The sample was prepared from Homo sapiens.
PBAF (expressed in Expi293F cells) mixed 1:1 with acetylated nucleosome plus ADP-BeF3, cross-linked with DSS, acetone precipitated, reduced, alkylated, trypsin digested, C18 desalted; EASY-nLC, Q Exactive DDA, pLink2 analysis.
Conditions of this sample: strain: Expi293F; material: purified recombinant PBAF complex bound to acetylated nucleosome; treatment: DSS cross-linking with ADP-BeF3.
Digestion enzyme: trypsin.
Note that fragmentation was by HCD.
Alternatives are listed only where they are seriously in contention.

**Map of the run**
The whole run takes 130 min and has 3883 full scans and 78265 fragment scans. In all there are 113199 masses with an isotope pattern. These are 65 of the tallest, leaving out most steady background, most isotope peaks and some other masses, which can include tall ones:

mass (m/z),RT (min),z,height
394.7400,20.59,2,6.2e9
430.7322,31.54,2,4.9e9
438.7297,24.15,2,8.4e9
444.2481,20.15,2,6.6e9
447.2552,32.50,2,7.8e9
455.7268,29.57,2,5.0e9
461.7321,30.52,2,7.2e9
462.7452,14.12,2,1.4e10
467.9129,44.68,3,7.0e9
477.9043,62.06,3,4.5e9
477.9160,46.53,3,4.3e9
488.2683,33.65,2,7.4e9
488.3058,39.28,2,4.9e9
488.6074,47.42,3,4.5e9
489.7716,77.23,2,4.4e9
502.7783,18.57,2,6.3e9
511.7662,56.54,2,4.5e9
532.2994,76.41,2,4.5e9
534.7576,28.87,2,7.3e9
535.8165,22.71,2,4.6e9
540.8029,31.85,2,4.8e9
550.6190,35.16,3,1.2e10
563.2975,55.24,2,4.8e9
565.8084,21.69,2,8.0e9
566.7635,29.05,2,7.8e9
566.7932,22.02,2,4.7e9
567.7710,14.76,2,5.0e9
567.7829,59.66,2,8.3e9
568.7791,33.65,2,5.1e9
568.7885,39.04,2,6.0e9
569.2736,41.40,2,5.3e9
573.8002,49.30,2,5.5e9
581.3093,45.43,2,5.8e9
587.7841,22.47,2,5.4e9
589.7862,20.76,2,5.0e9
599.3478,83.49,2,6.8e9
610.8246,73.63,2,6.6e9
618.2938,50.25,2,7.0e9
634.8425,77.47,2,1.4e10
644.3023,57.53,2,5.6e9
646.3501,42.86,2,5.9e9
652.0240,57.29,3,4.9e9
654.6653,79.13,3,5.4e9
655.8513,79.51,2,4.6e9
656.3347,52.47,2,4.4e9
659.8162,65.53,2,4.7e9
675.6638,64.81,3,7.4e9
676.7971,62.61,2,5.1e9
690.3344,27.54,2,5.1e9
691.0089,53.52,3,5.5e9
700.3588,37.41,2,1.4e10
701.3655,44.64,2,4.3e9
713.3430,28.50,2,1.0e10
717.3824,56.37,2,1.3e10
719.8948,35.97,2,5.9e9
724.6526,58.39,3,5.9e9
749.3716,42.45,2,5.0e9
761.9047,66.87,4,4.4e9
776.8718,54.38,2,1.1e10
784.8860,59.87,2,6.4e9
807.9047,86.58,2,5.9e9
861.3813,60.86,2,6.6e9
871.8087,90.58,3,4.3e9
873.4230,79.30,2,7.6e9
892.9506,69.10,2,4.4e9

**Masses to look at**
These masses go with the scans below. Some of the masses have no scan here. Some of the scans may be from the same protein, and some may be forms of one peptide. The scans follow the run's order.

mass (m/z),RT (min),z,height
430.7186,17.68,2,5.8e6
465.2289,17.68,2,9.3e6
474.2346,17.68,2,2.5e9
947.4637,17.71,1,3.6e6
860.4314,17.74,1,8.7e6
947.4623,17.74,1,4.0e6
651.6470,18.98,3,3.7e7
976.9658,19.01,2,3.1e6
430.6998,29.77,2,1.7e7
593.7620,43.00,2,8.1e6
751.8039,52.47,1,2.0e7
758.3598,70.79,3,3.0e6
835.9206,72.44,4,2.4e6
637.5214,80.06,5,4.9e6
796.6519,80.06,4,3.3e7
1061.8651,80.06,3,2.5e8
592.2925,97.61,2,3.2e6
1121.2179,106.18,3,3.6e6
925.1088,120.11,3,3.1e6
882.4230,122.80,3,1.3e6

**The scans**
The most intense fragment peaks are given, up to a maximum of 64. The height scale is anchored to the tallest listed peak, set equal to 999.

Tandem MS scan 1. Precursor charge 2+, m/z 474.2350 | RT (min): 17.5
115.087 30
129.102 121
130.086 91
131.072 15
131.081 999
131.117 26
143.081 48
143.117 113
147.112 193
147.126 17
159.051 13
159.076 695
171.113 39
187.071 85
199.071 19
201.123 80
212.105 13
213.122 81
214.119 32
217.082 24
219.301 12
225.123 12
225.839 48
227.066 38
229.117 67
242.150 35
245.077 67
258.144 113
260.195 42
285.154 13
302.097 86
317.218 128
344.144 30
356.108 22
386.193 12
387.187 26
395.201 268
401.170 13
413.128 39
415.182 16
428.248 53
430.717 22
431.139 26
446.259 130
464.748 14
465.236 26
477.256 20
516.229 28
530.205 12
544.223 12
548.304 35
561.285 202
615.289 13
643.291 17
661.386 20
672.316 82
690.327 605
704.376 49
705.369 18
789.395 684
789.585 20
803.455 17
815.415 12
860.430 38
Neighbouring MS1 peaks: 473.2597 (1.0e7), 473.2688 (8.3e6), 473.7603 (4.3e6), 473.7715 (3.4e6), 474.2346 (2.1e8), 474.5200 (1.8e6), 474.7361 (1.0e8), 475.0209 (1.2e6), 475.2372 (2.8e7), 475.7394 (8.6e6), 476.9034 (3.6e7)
Top hit: SAVEDEGLK [very strong]
Protein: Heat shock 70 kDa protein 1A (HSPA1A, P0DMV8)
Fragment annotation: y1-H2O+ 129.102, y1-NH3+ 130.086, a2+ 131.081, internal-AV-CO 143.117, y1+ 147.112, b2+ 159.076, internal-AV 171.113, internal-EG 187.071, internal-VE-CO 201.123, internal-ED-CO 217.082, internal-ED-H2O 227.066, internal-VE 229.117, internal-ED 245.077, b3+ 258.144, y2+ 260.195, internal-DEG 302.097, y3+ 317.218, internal-VED 344.144, y7-H2O++ 386.193, b4+ 387.187, y7++ 395.201, internal-AVED 415.182, y4-H2O+ 428.248, y8++ 430.717, internal-EDEG 431.139, y4+ 446.259, y5+ 561.285, y6-H2O+ 672.316, y6+ 690.327, y7+ 789.395, y8+ 860.430

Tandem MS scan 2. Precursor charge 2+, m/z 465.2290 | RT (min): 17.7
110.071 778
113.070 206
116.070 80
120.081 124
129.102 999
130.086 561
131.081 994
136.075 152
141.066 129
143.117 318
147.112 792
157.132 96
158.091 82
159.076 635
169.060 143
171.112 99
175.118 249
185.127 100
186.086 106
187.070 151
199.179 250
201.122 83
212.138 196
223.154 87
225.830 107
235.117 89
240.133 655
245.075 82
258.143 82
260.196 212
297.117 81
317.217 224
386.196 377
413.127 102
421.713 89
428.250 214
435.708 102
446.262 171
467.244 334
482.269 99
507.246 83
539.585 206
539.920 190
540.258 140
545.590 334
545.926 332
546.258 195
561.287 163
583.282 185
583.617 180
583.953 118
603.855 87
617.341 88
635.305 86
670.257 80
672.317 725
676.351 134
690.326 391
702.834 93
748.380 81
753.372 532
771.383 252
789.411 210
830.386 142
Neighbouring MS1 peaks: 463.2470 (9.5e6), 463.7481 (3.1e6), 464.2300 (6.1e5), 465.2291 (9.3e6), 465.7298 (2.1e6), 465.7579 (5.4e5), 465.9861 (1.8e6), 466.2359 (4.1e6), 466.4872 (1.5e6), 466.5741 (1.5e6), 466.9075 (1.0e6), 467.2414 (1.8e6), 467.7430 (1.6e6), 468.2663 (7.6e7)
Against scan 1, this peptide measures about 18.01 Da lighter. Shared peaks include that scan's b2+, b3+, y1+, y2+, y3+, y4+ and y5+. Moved by the same mass, divided by the ion's charge: that scan's y6+ to 672.317, y7+ to 771.383, y7++ to 386.196, y8++ to 421.713.
Top hit: SAVE(-h2o)DEGLK [moderate]
Protein: Heat shock 70 kDa protein 1A (HSPA1A, P0DMV8), if the peptide is right
Fragment annotation: y1-H2O+ 129.102, y1-NH3+ 130.086, a2+ 131.081, b2-H2O+ 141.066, internal-AV-CO 143.117, y1+ 147.112, b2+ 159.076, internal-EG-H2O 169.060, internal-AV 171.112, internal-EG 187.070, b3-H2O+ 240.133, internal-DE 245.075, b3+ 258.143, y2+ 260.196, y3+ 317.217, y7++ 386.196, internal-E(-h2o)DEG 413.127, y8++ 421.713, y4-H2O+ 428.250, y4+ 446.262, y5+ 561.287, b7+ 670.257, y6+ 672.317, y7-H2O+ 753.372, y7+ 771.383

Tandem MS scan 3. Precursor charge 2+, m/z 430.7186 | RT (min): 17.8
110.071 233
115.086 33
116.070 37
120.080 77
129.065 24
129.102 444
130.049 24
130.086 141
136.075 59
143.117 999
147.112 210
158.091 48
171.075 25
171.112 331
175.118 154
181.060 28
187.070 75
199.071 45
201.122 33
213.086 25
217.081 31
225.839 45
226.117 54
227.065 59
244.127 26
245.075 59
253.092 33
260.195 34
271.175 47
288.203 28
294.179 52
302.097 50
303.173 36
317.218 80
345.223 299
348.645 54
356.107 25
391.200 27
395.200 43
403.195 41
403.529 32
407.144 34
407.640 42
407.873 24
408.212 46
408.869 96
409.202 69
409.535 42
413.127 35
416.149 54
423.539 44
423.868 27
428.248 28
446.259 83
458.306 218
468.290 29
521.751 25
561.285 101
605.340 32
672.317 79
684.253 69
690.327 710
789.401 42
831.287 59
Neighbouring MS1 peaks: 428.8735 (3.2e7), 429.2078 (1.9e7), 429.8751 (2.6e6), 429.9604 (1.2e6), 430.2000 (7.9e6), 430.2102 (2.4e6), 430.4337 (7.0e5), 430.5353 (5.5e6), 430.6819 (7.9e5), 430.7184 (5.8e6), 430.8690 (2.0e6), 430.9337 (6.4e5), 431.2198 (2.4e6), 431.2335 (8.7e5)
Relative to scan 1, this peptide measures about 87.03 Da lighter. The two peak together, so the shorter may have broken off the longer in the ion source. Recurring here: scan 1's y1+, y2+, y3+, y4+, y5+, y6+, y7+ and y7++. Shifted by that mass: scan 1's b3+ to 171.112 (b2+ here).
Top hit: AVEDEGLK [very strong]
Protein: Heat shock 70 kDa protein 1A (HSPA1A, P0DMV8)
Fragment annotation: y1-H2O+ 129.102, y1-NH3+ 130.086, a2+ 143.117, y1+ 147.112, b2+ 171.112, internal-EG 187.070, internal-ED-CO 217.081, internal-ED-H2O 227.065, internal-ED 245.075, y2+ 260.195, internal-DEG 302.097, y3+ 317.218, y7++ 395.200, y4-H2O+ 428.248, y4+ 446.259, y5+ 561.285, y6-H2O+ 672.317, y6+ 690.327, y7+ 789.401

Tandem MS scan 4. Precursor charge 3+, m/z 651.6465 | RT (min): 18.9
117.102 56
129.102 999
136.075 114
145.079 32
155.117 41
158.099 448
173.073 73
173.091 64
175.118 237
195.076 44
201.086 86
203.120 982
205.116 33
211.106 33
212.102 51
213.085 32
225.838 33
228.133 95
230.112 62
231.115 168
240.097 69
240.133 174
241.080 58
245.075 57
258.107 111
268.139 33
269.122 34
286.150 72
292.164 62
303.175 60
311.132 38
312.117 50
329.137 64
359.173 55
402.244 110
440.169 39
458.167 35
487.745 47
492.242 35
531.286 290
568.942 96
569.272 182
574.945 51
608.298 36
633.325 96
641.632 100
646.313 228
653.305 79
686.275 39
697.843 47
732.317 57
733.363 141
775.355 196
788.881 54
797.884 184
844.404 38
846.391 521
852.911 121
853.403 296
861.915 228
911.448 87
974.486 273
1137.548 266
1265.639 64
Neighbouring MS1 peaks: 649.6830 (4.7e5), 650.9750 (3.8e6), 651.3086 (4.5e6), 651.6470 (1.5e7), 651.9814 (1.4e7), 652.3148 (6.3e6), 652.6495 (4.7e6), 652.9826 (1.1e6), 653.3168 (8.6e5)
Top hit: MVQEAEKYKAEDEVQR [very strong]
Protein: Heat shock 70 kDa protein 1A (HSPA1A, P0DMV8)
Fragment annotation: immonium Y 136.075, internal-EA-CO 173.091, y1+ 175.118, internal-EA 201.086, a2+ 203.120, internal-VQ 228.133, internal-QE-CO 230.112, b2+ 231.115, internal-QE-H2O 240.097, internal-ED 245.075, internal-QE 258.107, y2-NH3+ 286.150, internal-KY 292.164, y2+ 303.175, b3+ 359.173, y3+ 402.244, y8++ 487.745, internal-AEKY 492.242, y4+ 531.286, y9++ 569.272, y14+++ 574.945, y10++ 633.325, y5+ 646.313, y11++ 697.843, y12++ 733.363, y6+ 775.355, y13-H2O++ 788.881, y13++ 797.884, y7+ 846.391, y14-H2O++ 852.911, y14-NH3++ 853.403, y14++ 861.915, y15++ 911.448, y8+ 974.486, y9+ 1137.548, y10+ 1265.639

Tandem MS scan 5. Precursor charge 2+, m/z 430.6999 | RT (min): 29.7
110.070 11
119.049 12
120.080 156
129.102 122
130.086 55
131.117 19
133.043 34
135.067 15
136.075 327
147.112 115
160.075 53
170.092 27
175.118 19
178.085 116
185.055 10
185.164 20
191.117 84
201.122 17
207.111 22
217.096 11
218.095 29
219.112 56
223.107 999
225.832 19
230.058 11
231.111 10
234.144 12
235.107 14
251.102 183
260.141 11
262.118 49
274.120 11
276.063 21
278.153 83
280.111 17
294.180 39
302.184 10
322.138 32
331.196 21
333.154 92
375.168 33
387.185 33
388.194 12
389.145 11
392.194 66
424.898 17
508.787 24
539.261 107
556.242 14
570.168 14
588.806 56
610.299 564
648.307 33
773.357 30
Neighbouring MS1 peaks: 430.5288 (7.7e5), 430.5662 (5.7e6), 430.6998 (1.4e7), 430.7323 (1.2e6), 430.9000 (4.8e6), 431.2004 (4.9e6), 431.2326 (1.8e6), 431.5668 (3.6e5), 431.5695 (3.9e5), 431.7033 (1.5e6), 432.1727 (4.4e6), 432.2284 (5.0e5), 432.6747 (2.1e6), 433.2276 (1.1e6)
Top hit: SYAFNMK [very strong]
Protein: Heat shock 70 kDa protein 1A (HSPA1A, P0DMV8) (or a close relative)
Fragment annotation: immonium F 120.080, y1-H2O+ 129.102, y1-NH3+ 130.086, immonium Y 136.075, y1+ 147.112, internal-AF-CO 191.117, internal-YA-CO 207.111, internal-AF 219.112, a2+ 223.107, internal-YA 235.107, b2+ 251.102, y2-H2O+ 260.141, internal-FN 262.118, y2+ 278.153, b3+ 322.138, internal-AFN 333.154, y3-NH3+ 375.168, y6++ 387.185, y3+ 392.194, y4+ 539.261, y5+ 610.299, y6+ 773.357

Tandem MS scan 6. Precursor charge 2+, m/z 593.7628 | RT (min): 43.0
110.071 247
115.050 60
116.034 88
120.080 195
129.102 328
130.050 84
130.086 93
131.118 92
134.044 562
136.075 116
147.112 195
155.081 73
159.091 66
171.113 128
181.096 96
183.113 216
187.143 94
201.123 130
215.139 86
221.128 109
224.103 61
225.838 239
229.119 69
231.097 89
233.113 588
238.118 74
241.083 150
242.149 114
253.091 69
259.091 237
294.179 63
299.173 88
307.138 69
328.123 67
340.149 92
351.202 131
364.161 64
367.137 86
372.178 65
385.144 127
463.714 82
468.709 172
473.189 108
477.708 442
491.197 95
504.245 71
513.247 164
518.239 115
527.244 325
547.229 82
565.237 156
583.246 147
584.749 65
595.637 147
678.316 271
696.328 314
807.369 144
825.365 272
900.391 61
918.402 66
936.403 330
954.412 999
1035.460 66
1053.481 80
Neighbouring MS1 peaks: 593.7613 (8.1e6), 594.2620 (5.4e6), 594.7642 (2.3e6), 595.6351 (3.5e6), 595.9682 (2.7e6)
Top hit: GGS(-h2o)GSGPTIEEVD [weak]; alternatively GGSGS(-h2o)GPTIEEVD [weak]
Protein: Heat shock 70 kDa protein 1A (HSPA1A, P0DMV8), if the peptide is right
Fragment annotation, taking the likeliest candidate: b2+ 115.050, y1-H2O+ 116.034, y1+ 134.044, internal-GP 155.081, internal-TI-CO 187.143, internal-EV-CO 201.123, internal-TI 215.139, internal-EV 229.119, internal-EE-CO 231.097, y2+ 233.113, internal-EE-H2O 241.083, internal-EE 259.091, b5+ 328.123, b6-H2O+ 367.137, internal-IEE 372.178, b6+ 385.144, y4-H2O+ 473.189, y4+ 491.197, b8-H2O+ 565.237, b8+ 583.246, b9-H2O+ 678.316, b9+ 696.328, b10+ 825.365, b11-H2O+ 936.403, b11+ 954.412, b12+ 1053.481

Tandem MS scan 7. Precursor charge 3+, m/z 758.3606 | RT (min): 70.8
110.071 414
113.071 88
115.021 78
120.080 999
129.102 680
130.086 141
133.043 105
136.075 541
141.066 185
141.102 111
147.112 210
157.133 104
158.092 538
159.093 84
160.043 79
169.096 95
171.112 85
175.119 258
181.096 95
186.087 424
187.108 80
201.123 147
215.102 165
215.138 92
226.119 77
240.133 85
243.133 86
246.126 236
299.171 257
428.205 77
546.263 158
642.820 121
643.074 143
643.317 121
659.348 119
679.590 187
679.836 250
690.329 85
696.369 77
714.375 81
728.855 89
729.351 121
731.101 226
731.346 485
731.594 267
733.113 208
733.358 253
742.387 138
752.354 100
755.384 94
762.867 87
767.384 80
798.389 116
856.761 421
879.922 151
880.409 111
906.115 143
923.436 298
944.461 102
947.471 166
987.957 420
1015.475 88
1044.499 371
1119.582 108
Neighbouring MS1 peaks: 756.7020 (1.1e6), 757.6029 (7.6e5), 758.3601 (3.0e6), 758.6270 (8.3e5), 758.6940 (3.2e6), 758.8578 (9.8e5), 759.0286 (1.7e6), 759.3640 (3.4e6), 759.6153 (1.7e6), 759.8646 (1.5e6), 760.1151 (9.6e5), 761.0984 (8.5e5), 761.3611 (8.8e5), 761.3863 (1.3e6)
Top hit: NALESYAFNMK(cam)SAVEDEGLK [very weak]; alternatively NALESYAFNM(cam)KSAVEDEGLK [very weak]
Protein: Heat shock 70 kDa protein 1A (HSPA1A, P0DMV8), if the peptide is right
Fragment annotation, taking the likeliest candidate: immonium F 120.080, y1-H2O+ 129.102, y1-NH3+ 130.086, immonium Y 136.075, y1+ 147.112, a2+ 158.092, internal-AV 171.112, b2+ 186.087, internal-LE-CO 215.138, internal-LE 243.133, b3+ 299.171, y6+ 690.329, precursor-H2O+++ 752.354, y13++ 762.867, y14++ 798.389, y15++ 879.922, y16++ 923.436, y9+ 947.471, y17++ 987.957, y18++ 1044.499

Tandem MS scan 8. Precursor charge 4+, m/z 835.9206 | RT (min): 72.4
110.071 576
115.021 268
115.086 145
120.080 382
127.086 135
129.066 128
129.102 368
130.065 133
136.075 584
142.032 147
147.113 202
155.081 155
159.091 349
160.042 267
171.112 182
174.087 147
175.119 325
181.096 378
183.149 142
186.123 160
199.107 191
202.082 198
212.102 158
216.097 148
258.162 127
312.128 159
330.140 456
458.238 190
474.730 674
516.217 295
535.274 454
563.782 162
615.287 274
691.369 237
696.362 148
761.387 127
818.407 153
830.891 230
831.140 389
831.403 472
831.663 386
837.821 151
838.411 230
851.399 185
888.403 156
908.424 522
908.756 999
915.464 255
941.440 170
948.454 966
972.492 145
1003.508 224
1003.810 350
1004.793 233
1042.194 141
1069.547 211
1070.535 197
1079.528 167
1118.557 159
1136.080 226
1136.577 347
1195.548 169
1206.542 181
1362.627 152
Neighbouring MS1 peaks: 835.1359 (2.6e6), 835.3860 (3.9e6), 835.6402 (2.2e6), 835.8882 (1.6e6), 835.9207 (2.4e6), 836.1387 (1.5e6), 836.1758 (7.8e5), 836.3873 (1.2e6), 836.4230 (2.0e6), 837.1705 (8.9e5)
Top hit: RKELEQVC(cam)N(deam)PIISGLYQGAGGPGPGGFGAQGPK [weak]; alternatively RKELEQVC(cam)NPIISGLYQGAGGPGPGGFGAQGPK picked at isotope +1 [very weak]; alternatively RKELEQVC(cam)NPIISGLYQ(deam)GAGGPGPGGFGAQGPK [very weak]; alternatively RKELEQ(deam)VC(cam)NPIISGLYQGAGGPGPGGFGAQGPK [very weak]
Protein: Heat shock 70 kDa protein 1A (HSPA1A, P0DMV8), if the peptide is right
Fragment annotation, taking the likeliest candidate: immonium F 120.080, y1-H2O+ 129.102, immonium Y 136.075, y1+ 147.113, internal-GGP 212.102, y10++ 458.238, y12++ 535.274, y13++ 563.782, b18+++ 696.362, y8+ 761.387, y9+ 818.407, precursor-NH3++++ 831.663, y10+ 915.464, y11+ 972.492, y12+ 1069.547, b19-H2O++ 1070.535, b21++ 1136.577

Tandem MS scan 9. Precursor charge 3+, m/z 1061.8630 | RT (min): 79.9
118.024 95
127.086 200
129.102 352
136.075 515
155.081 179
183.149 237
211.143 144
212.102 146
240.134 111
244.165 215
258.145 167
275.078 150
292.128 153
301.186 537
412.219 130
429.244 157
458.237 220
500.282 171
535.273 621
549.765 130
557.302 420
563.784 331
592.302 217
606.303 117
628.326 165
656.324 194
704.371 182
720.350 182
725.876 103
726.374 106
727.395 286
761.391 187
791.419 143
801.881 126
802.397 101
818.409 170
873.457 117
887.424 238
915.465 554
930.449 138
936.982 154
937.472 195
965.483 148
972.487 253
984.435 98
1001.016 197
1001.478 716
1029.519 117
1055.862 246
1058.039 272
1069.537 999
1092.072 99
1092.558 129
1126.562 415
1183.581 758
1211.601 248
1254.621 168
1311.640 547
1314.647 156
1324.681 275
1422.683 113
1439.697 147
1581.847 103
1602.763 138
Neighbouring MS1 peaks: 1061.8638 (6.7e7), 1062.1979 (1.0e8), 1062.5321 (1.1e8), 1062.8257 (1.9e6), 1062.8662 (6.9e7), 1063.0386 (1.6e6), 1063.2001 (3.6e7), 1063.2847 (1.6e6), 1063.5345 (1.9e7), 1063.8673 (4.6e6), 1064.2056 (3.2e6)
Top hit: KELEQVC(cam)NPIISGLYQGAGGPGPGGFGAQGPK [very strong]
Protein: Heat shock 70 kDa protein 1A (HSPA1A, P0DMV8)
Fragment annotation: internal-GP-CO 127.086, y1-H2O+ 129.102, immonium Y 136.075, internal-GP 155.081, internal-PI-CO 183.149, internal-PI 211.143, internal-NP 212.102, b2-H2O+ 240.134, y2+ 244.165, b2+ 258.145, internal-C(cam)N 275.078, internal-YQ 292.128, y3+ 301.186, y4-NH3+ 412.219, y4+ 429.244, y10++ 458.237, y5+ 500.282, y12++ 535.273, b9++ 549.765, y6+ 557.302, y13++ 563.784, y14++ 592.302, b10++ 606.303, b5+ 628.326, y16++ 656.324, y7+ 704.371, y17++ 720.350, b13-H2O++ 725.876, b13-H2O++ iso1 726.374, b6+ 727.395, y8+ 761.391, b14++ 791.419, y18++ 801.881, y9+ 818.409, b7+ 887.424, y10+ 915.465, y21++ 930.449, b16++ 936.982, b17++ 965.483, y11+ 972.487, b8-NH3+ 984.435, b18++ 1001.016, b8+ 1001.478, b19++ 1029.519, precursor-H2O+++ 1055.862, b20++ 1058.039, y12+ 1069.537, y24++ 1092.072, y13+ 1126.562, y14+ 1183.581, b10+ 1211.601, y15+ 1254.621, y16+ 1311.640, b11+ 1324.681, y17-NH3+ 1422.683, y17+ 1439.697, y18+ 1602.763

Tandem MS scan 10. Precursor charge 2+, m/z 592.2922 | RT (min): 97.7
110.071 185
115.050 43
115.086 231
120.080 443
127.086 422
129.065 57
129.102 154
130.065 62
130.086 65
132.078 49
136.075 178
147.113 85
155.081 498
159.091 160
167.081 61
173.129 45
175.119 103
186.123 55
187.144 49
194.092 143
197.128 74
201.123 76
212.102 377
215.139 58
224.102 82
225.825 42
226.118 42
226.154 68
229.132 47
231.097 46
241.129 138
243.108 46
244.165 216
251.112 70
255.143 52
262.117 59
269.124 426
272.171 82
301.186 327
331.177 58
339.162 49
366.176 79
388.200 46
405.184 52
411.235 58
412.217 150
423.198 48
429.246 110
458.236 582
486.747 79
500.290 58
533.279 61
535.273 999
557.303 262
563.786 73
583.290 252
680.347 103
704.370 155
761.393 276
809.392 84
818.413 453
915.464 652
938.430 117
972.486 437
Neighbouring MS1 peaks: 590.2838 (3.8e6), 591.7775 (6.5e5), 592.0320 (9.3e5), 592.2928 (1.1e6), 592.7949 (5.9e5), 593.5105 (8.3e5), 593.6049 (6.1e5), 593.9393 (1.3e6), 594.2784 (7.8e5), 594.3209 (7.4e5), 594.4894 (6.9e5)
Relative to scan 9, this peptide measures about 2000.00 Da lighter. The peaks in common include scan 9's y7+, y8+, y9+, y10+, y10++, y11+, y12++ and y13++.
Top hit: GGPGPGGFGAQGPK [very strong]
Protein: Heat shock 70 kDa protein 1A (HSPA1A, P0DMV8)
Fragment annotation: b2+ 115.050, immonium F 120.080, internal-GP-CO 127.086, internal-GA 129.065, y1-H2O+ 129.102, y1-NH3+ 130.086, y1+ 147.113, internal-GP 155.081, b3-H2O+ 194.092, b3+ 212.102, y2-H2O+ 226.154, a4+ 241.129, y2+ 244.165, b4-H2O+ 251.112, internal-GGF 262.117, b4+ 269.124, y3+ 301.186, b5+ 366.176, b6-H2O+ 405.184, y4-H2O+ 411.235, y4-NH3+ 412.217, b6+ 423.198, y4+ 429.246, y10++ 458.236, y11++ 486.747, y12++ 535.273, y6+ 557.303, y13++ 563.786, precursor-H2O++ 583.290, y7+ 704.370, y8+ 761.393, y9+ 818.413, y10+ 915.464, y11+ 972.486

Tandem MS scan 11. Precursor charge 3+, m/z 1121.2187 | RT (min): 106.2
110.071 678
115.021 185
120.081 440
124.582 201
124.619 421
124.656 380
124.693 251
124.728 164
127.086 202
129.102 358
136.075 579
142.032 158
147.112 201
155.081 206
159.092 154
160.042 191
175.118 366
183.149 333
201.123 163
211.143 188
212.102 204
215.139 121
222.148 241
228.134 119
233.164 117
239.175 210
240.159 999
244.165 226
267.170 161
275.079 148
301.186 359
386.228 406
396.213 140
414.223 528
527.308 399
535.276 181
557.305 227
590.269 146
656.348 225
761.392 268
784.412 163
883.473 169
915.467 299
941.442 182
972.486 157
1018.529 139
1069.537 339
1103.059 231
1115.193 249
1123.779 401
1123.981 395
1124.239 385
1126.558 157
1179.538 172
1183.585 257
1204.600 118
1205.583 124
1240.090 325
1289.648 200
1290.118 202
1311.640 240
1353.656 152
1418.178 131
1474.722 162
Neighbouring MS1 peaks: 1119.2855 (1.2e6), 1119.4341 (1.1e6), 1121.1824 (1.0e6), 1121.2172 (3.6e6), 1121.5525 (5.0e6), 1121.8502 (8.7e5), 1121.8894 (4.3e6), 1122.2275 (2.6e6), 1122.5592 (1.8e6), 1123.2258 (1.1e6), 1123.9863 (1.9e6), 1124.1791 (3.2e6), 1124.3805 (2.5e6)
Top hit: no confident match

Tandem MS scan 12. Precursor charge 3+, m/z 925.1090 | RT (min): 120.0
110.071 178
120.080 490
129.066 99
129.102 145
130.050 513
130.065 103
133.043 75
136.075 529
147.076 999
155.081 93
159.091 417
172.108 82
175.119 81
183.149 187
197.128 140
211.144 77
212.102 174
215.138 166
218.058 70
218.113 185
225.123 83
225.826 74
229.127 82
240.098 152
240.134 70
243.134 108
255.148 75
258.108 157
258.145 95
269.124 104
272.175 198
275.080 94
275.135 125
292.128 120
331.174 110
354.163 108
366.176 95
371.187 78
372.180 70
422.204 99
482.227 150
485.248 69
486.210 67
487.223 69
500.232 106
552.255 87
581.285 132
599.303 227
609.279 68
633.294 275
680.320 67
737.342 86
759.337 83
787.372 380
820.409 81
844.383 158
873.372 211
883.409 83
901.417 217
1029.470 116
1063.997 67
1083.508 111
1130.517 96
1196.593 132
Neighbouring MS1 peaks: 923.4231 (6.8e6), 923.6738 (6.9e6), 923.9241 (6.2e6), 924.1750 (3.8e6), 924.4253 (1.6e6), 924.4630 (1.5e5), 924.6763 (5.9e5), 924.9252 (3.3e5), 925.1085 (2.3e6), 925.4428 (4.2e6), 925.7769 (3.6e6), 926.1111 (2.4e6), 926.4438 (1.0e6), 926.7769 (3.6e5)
Top hit: ELEQVC(cam)NPIISGLYQGAGGPGPGGFGAQ [very strong]
Protein: Heat shock 70 kDa protein 1A (HSPA1A, P0DMV8)
Fragment annotation: immonium F 120.080, y1-H2O+ 129.066, y1-NH3+ 130.050, immonium C(cam) 133.043, immonium Y 136.075, y1+ 147.076, internal-GP 155.081, internal-PI-CO 183.149, internal-PI 211.144, internal-NP 212.102, a2+ 215.138, y2+ 218.113, b2-H2O+ 225.123, internal-ISG-H2O 240.134, b2+ 243.134, y3-NH3+ 258.108, internal-ISG 258.145, internal-GGPG 269.124, internal-C(cam)N 275.080, y3+ 275.135, internal-YQ 292.128, b3-H2O+ 354.163, internal-PGPGG 366.176, b3+ 372.180, y4+ 422.204, b4-H2O+ 482.227, b4+ 500.232, b5-H2O+ 581.285, b5+ 599.303, y7+ 633.294, b6+ 759.337, y9+ 787.372, y10+ 844.383, b7+ 873.372, y11+ 901.417, y13+ 1029.470, b9+ 1083.508, b10+ 1196.593

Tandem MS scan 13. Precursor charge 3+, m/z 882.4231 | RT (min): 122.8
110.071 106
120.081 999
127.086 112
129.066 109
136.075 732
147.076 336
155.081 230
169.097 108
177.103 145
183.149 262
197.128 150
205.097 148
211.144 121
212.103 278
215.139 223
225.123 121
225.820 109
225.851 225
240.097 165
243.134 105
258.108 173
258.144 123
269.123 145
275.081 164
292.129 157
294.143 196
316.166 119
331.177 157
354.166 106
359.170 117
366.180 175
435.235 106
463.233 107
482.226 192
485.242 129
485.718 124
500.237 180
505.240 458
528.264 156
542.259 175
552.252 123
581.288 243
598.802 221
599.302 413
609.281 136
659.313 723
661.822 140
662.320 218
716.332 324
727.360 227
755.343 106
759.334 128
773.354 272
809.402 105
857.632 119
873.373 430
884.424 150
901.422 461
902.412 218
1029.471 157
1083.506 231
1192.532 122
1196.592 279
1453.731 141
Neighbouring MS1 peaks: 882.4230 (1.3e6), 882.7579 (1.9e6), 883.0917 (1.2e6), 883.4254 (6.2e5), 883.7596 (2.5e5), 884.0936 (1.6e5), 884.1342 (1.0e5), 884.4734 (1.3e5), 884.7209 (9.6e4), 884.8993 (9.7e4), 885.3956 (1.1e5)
Compared with scan 12, this peptide measures about 128.06 Da lighter. Recurring here: that scan's b2+, b4+, b5+, b6+, b7+, b9+ and b10+. Shifted by that mass: scan 12's y3+ to 147.076 (y2+ here), y4+ to 294.143 (y3+ here), y7+ to 505.240 (y6+ here), y9+ to 659.313 (y8+ here), y10+ to 716.332 (y9+ here).
Top hit: ELEQVC(cam)NPIISGLYQGAGGPGPGGFGA [very strong]
Protein: Heat shock 70 kDa protein 1A (HSPA1A, P0DMV8)
Fragment annotation: immonium F 120.081, internal-GP-CO 127.086, y2-H2O+ 129.066, immonium Y 136.075, y2+ 147.076, internal-GP 155.081, internal-GF-CO 177.103, internal-PI-CO 183.149, internal-GF 205.097, internal-PI 211.144, internal-NP 212.103, a2+ 215.139, b2-H2O+ 225.123, internal-EQ-H2O 240.097, b2+ 243.134, internal-EQ 258.108, internal-ISG 258.144, internal-GGPG 269.123, internal-C(cam)N 275.081, internal-YQ 292.129, y3+ 294.143, b3-H2O+ 354.166, internal-PGGF 359.170, b4-H2O+ 482.226, b4+ 500.237, y6+ 505.240, b5-H2O+ 581.288, b5+ 599.302, y8+ 659.313, y9+ 716.332, b6+ 759.334, y10+ 773.354, b7+ 873.373, y12+ 901.422, y13+ 1029.471, b9+ 1083.506, y14+ 1192.532, b10+ 1196.592, b13+ 1453.731

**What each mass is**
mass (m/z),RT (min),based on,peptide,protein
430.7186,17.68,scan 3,AVEDEGLK,HSPA1A
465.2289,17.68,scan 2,SAVE(-h2o)DEGLK (uncertain),"HSPA1A, if the peptide is right"
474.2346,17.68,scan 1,SAVEDEGLK,HSPA1A
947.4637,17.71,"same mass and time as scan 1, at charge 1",SAVEDEGLK,HSPA1A
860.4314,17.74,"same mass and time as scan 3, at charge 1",AVEDEGLK,HSPA1A
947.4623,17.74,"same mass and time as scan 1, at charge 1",SAVEDEGLK,HSPA1A
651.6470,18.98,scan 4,MVQEAEKYKAEDEVQR,HSPA1A
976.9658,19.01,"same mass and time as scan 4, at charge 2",MVQEAEKYKAEDEVQR,HSPA1A
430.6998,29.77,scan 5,SYAFNMK,HSPA1A (or a close relative)
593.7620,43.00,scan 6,GGS(-h2o)GSGPTIEEVD (only a guess),"HSPA1A, if the peptide is right"
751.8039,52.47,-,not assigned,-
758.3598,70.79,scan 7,NALESYAFNMK(cam)SAVEDEGLK (only a guess),"HSPA1A, if the peptide is right"
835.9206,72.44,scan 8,RKELEQVC(cam)N(deam)PIISGLYQGAGGPGPGGFGAQGPK (only a guess),"HSPA1A, if the peptide is right"
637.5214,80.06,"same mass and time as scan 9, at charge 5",KELEQVC(cam)NPIISGLYQGAGGPGPGGFGAQGPK,HSPA1A
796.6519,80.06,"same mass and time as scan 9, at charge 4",KELEQVC(cam)NPIISGLYQGAGGPGPGGFGAQGPK,HSPA1A
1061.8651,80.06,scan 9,KELEQVC(cam)NPIISGLYQGAGGPGPGGFGAQGPK,HSPA1A
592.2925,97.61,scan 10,GGPGPGGFGAQGPK,HSPA1A
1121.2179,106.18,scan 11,not assigned,-
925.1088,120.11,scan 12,ELEQVC(cam)NPIISGLYQGAGGPGPGGFGAQ,HSPA1A
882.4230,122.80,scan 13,ELEQVC(cam)NPIISGLYQGAGGPGPGGFGA,HSPA1A

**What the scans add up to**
- Scans 1, 3, 4, 5, 9, 10, 12 and 13: 8 peptides of Heat shock 70 kDa protein 1A (HSPA1A, P0DMV8). These scans cover residues 518-533, 544-559 and 597-628 of its 641 residues. 1 of the peptides could also come from a close relative. Scans 2, 6, 7 and 8 may belong here too.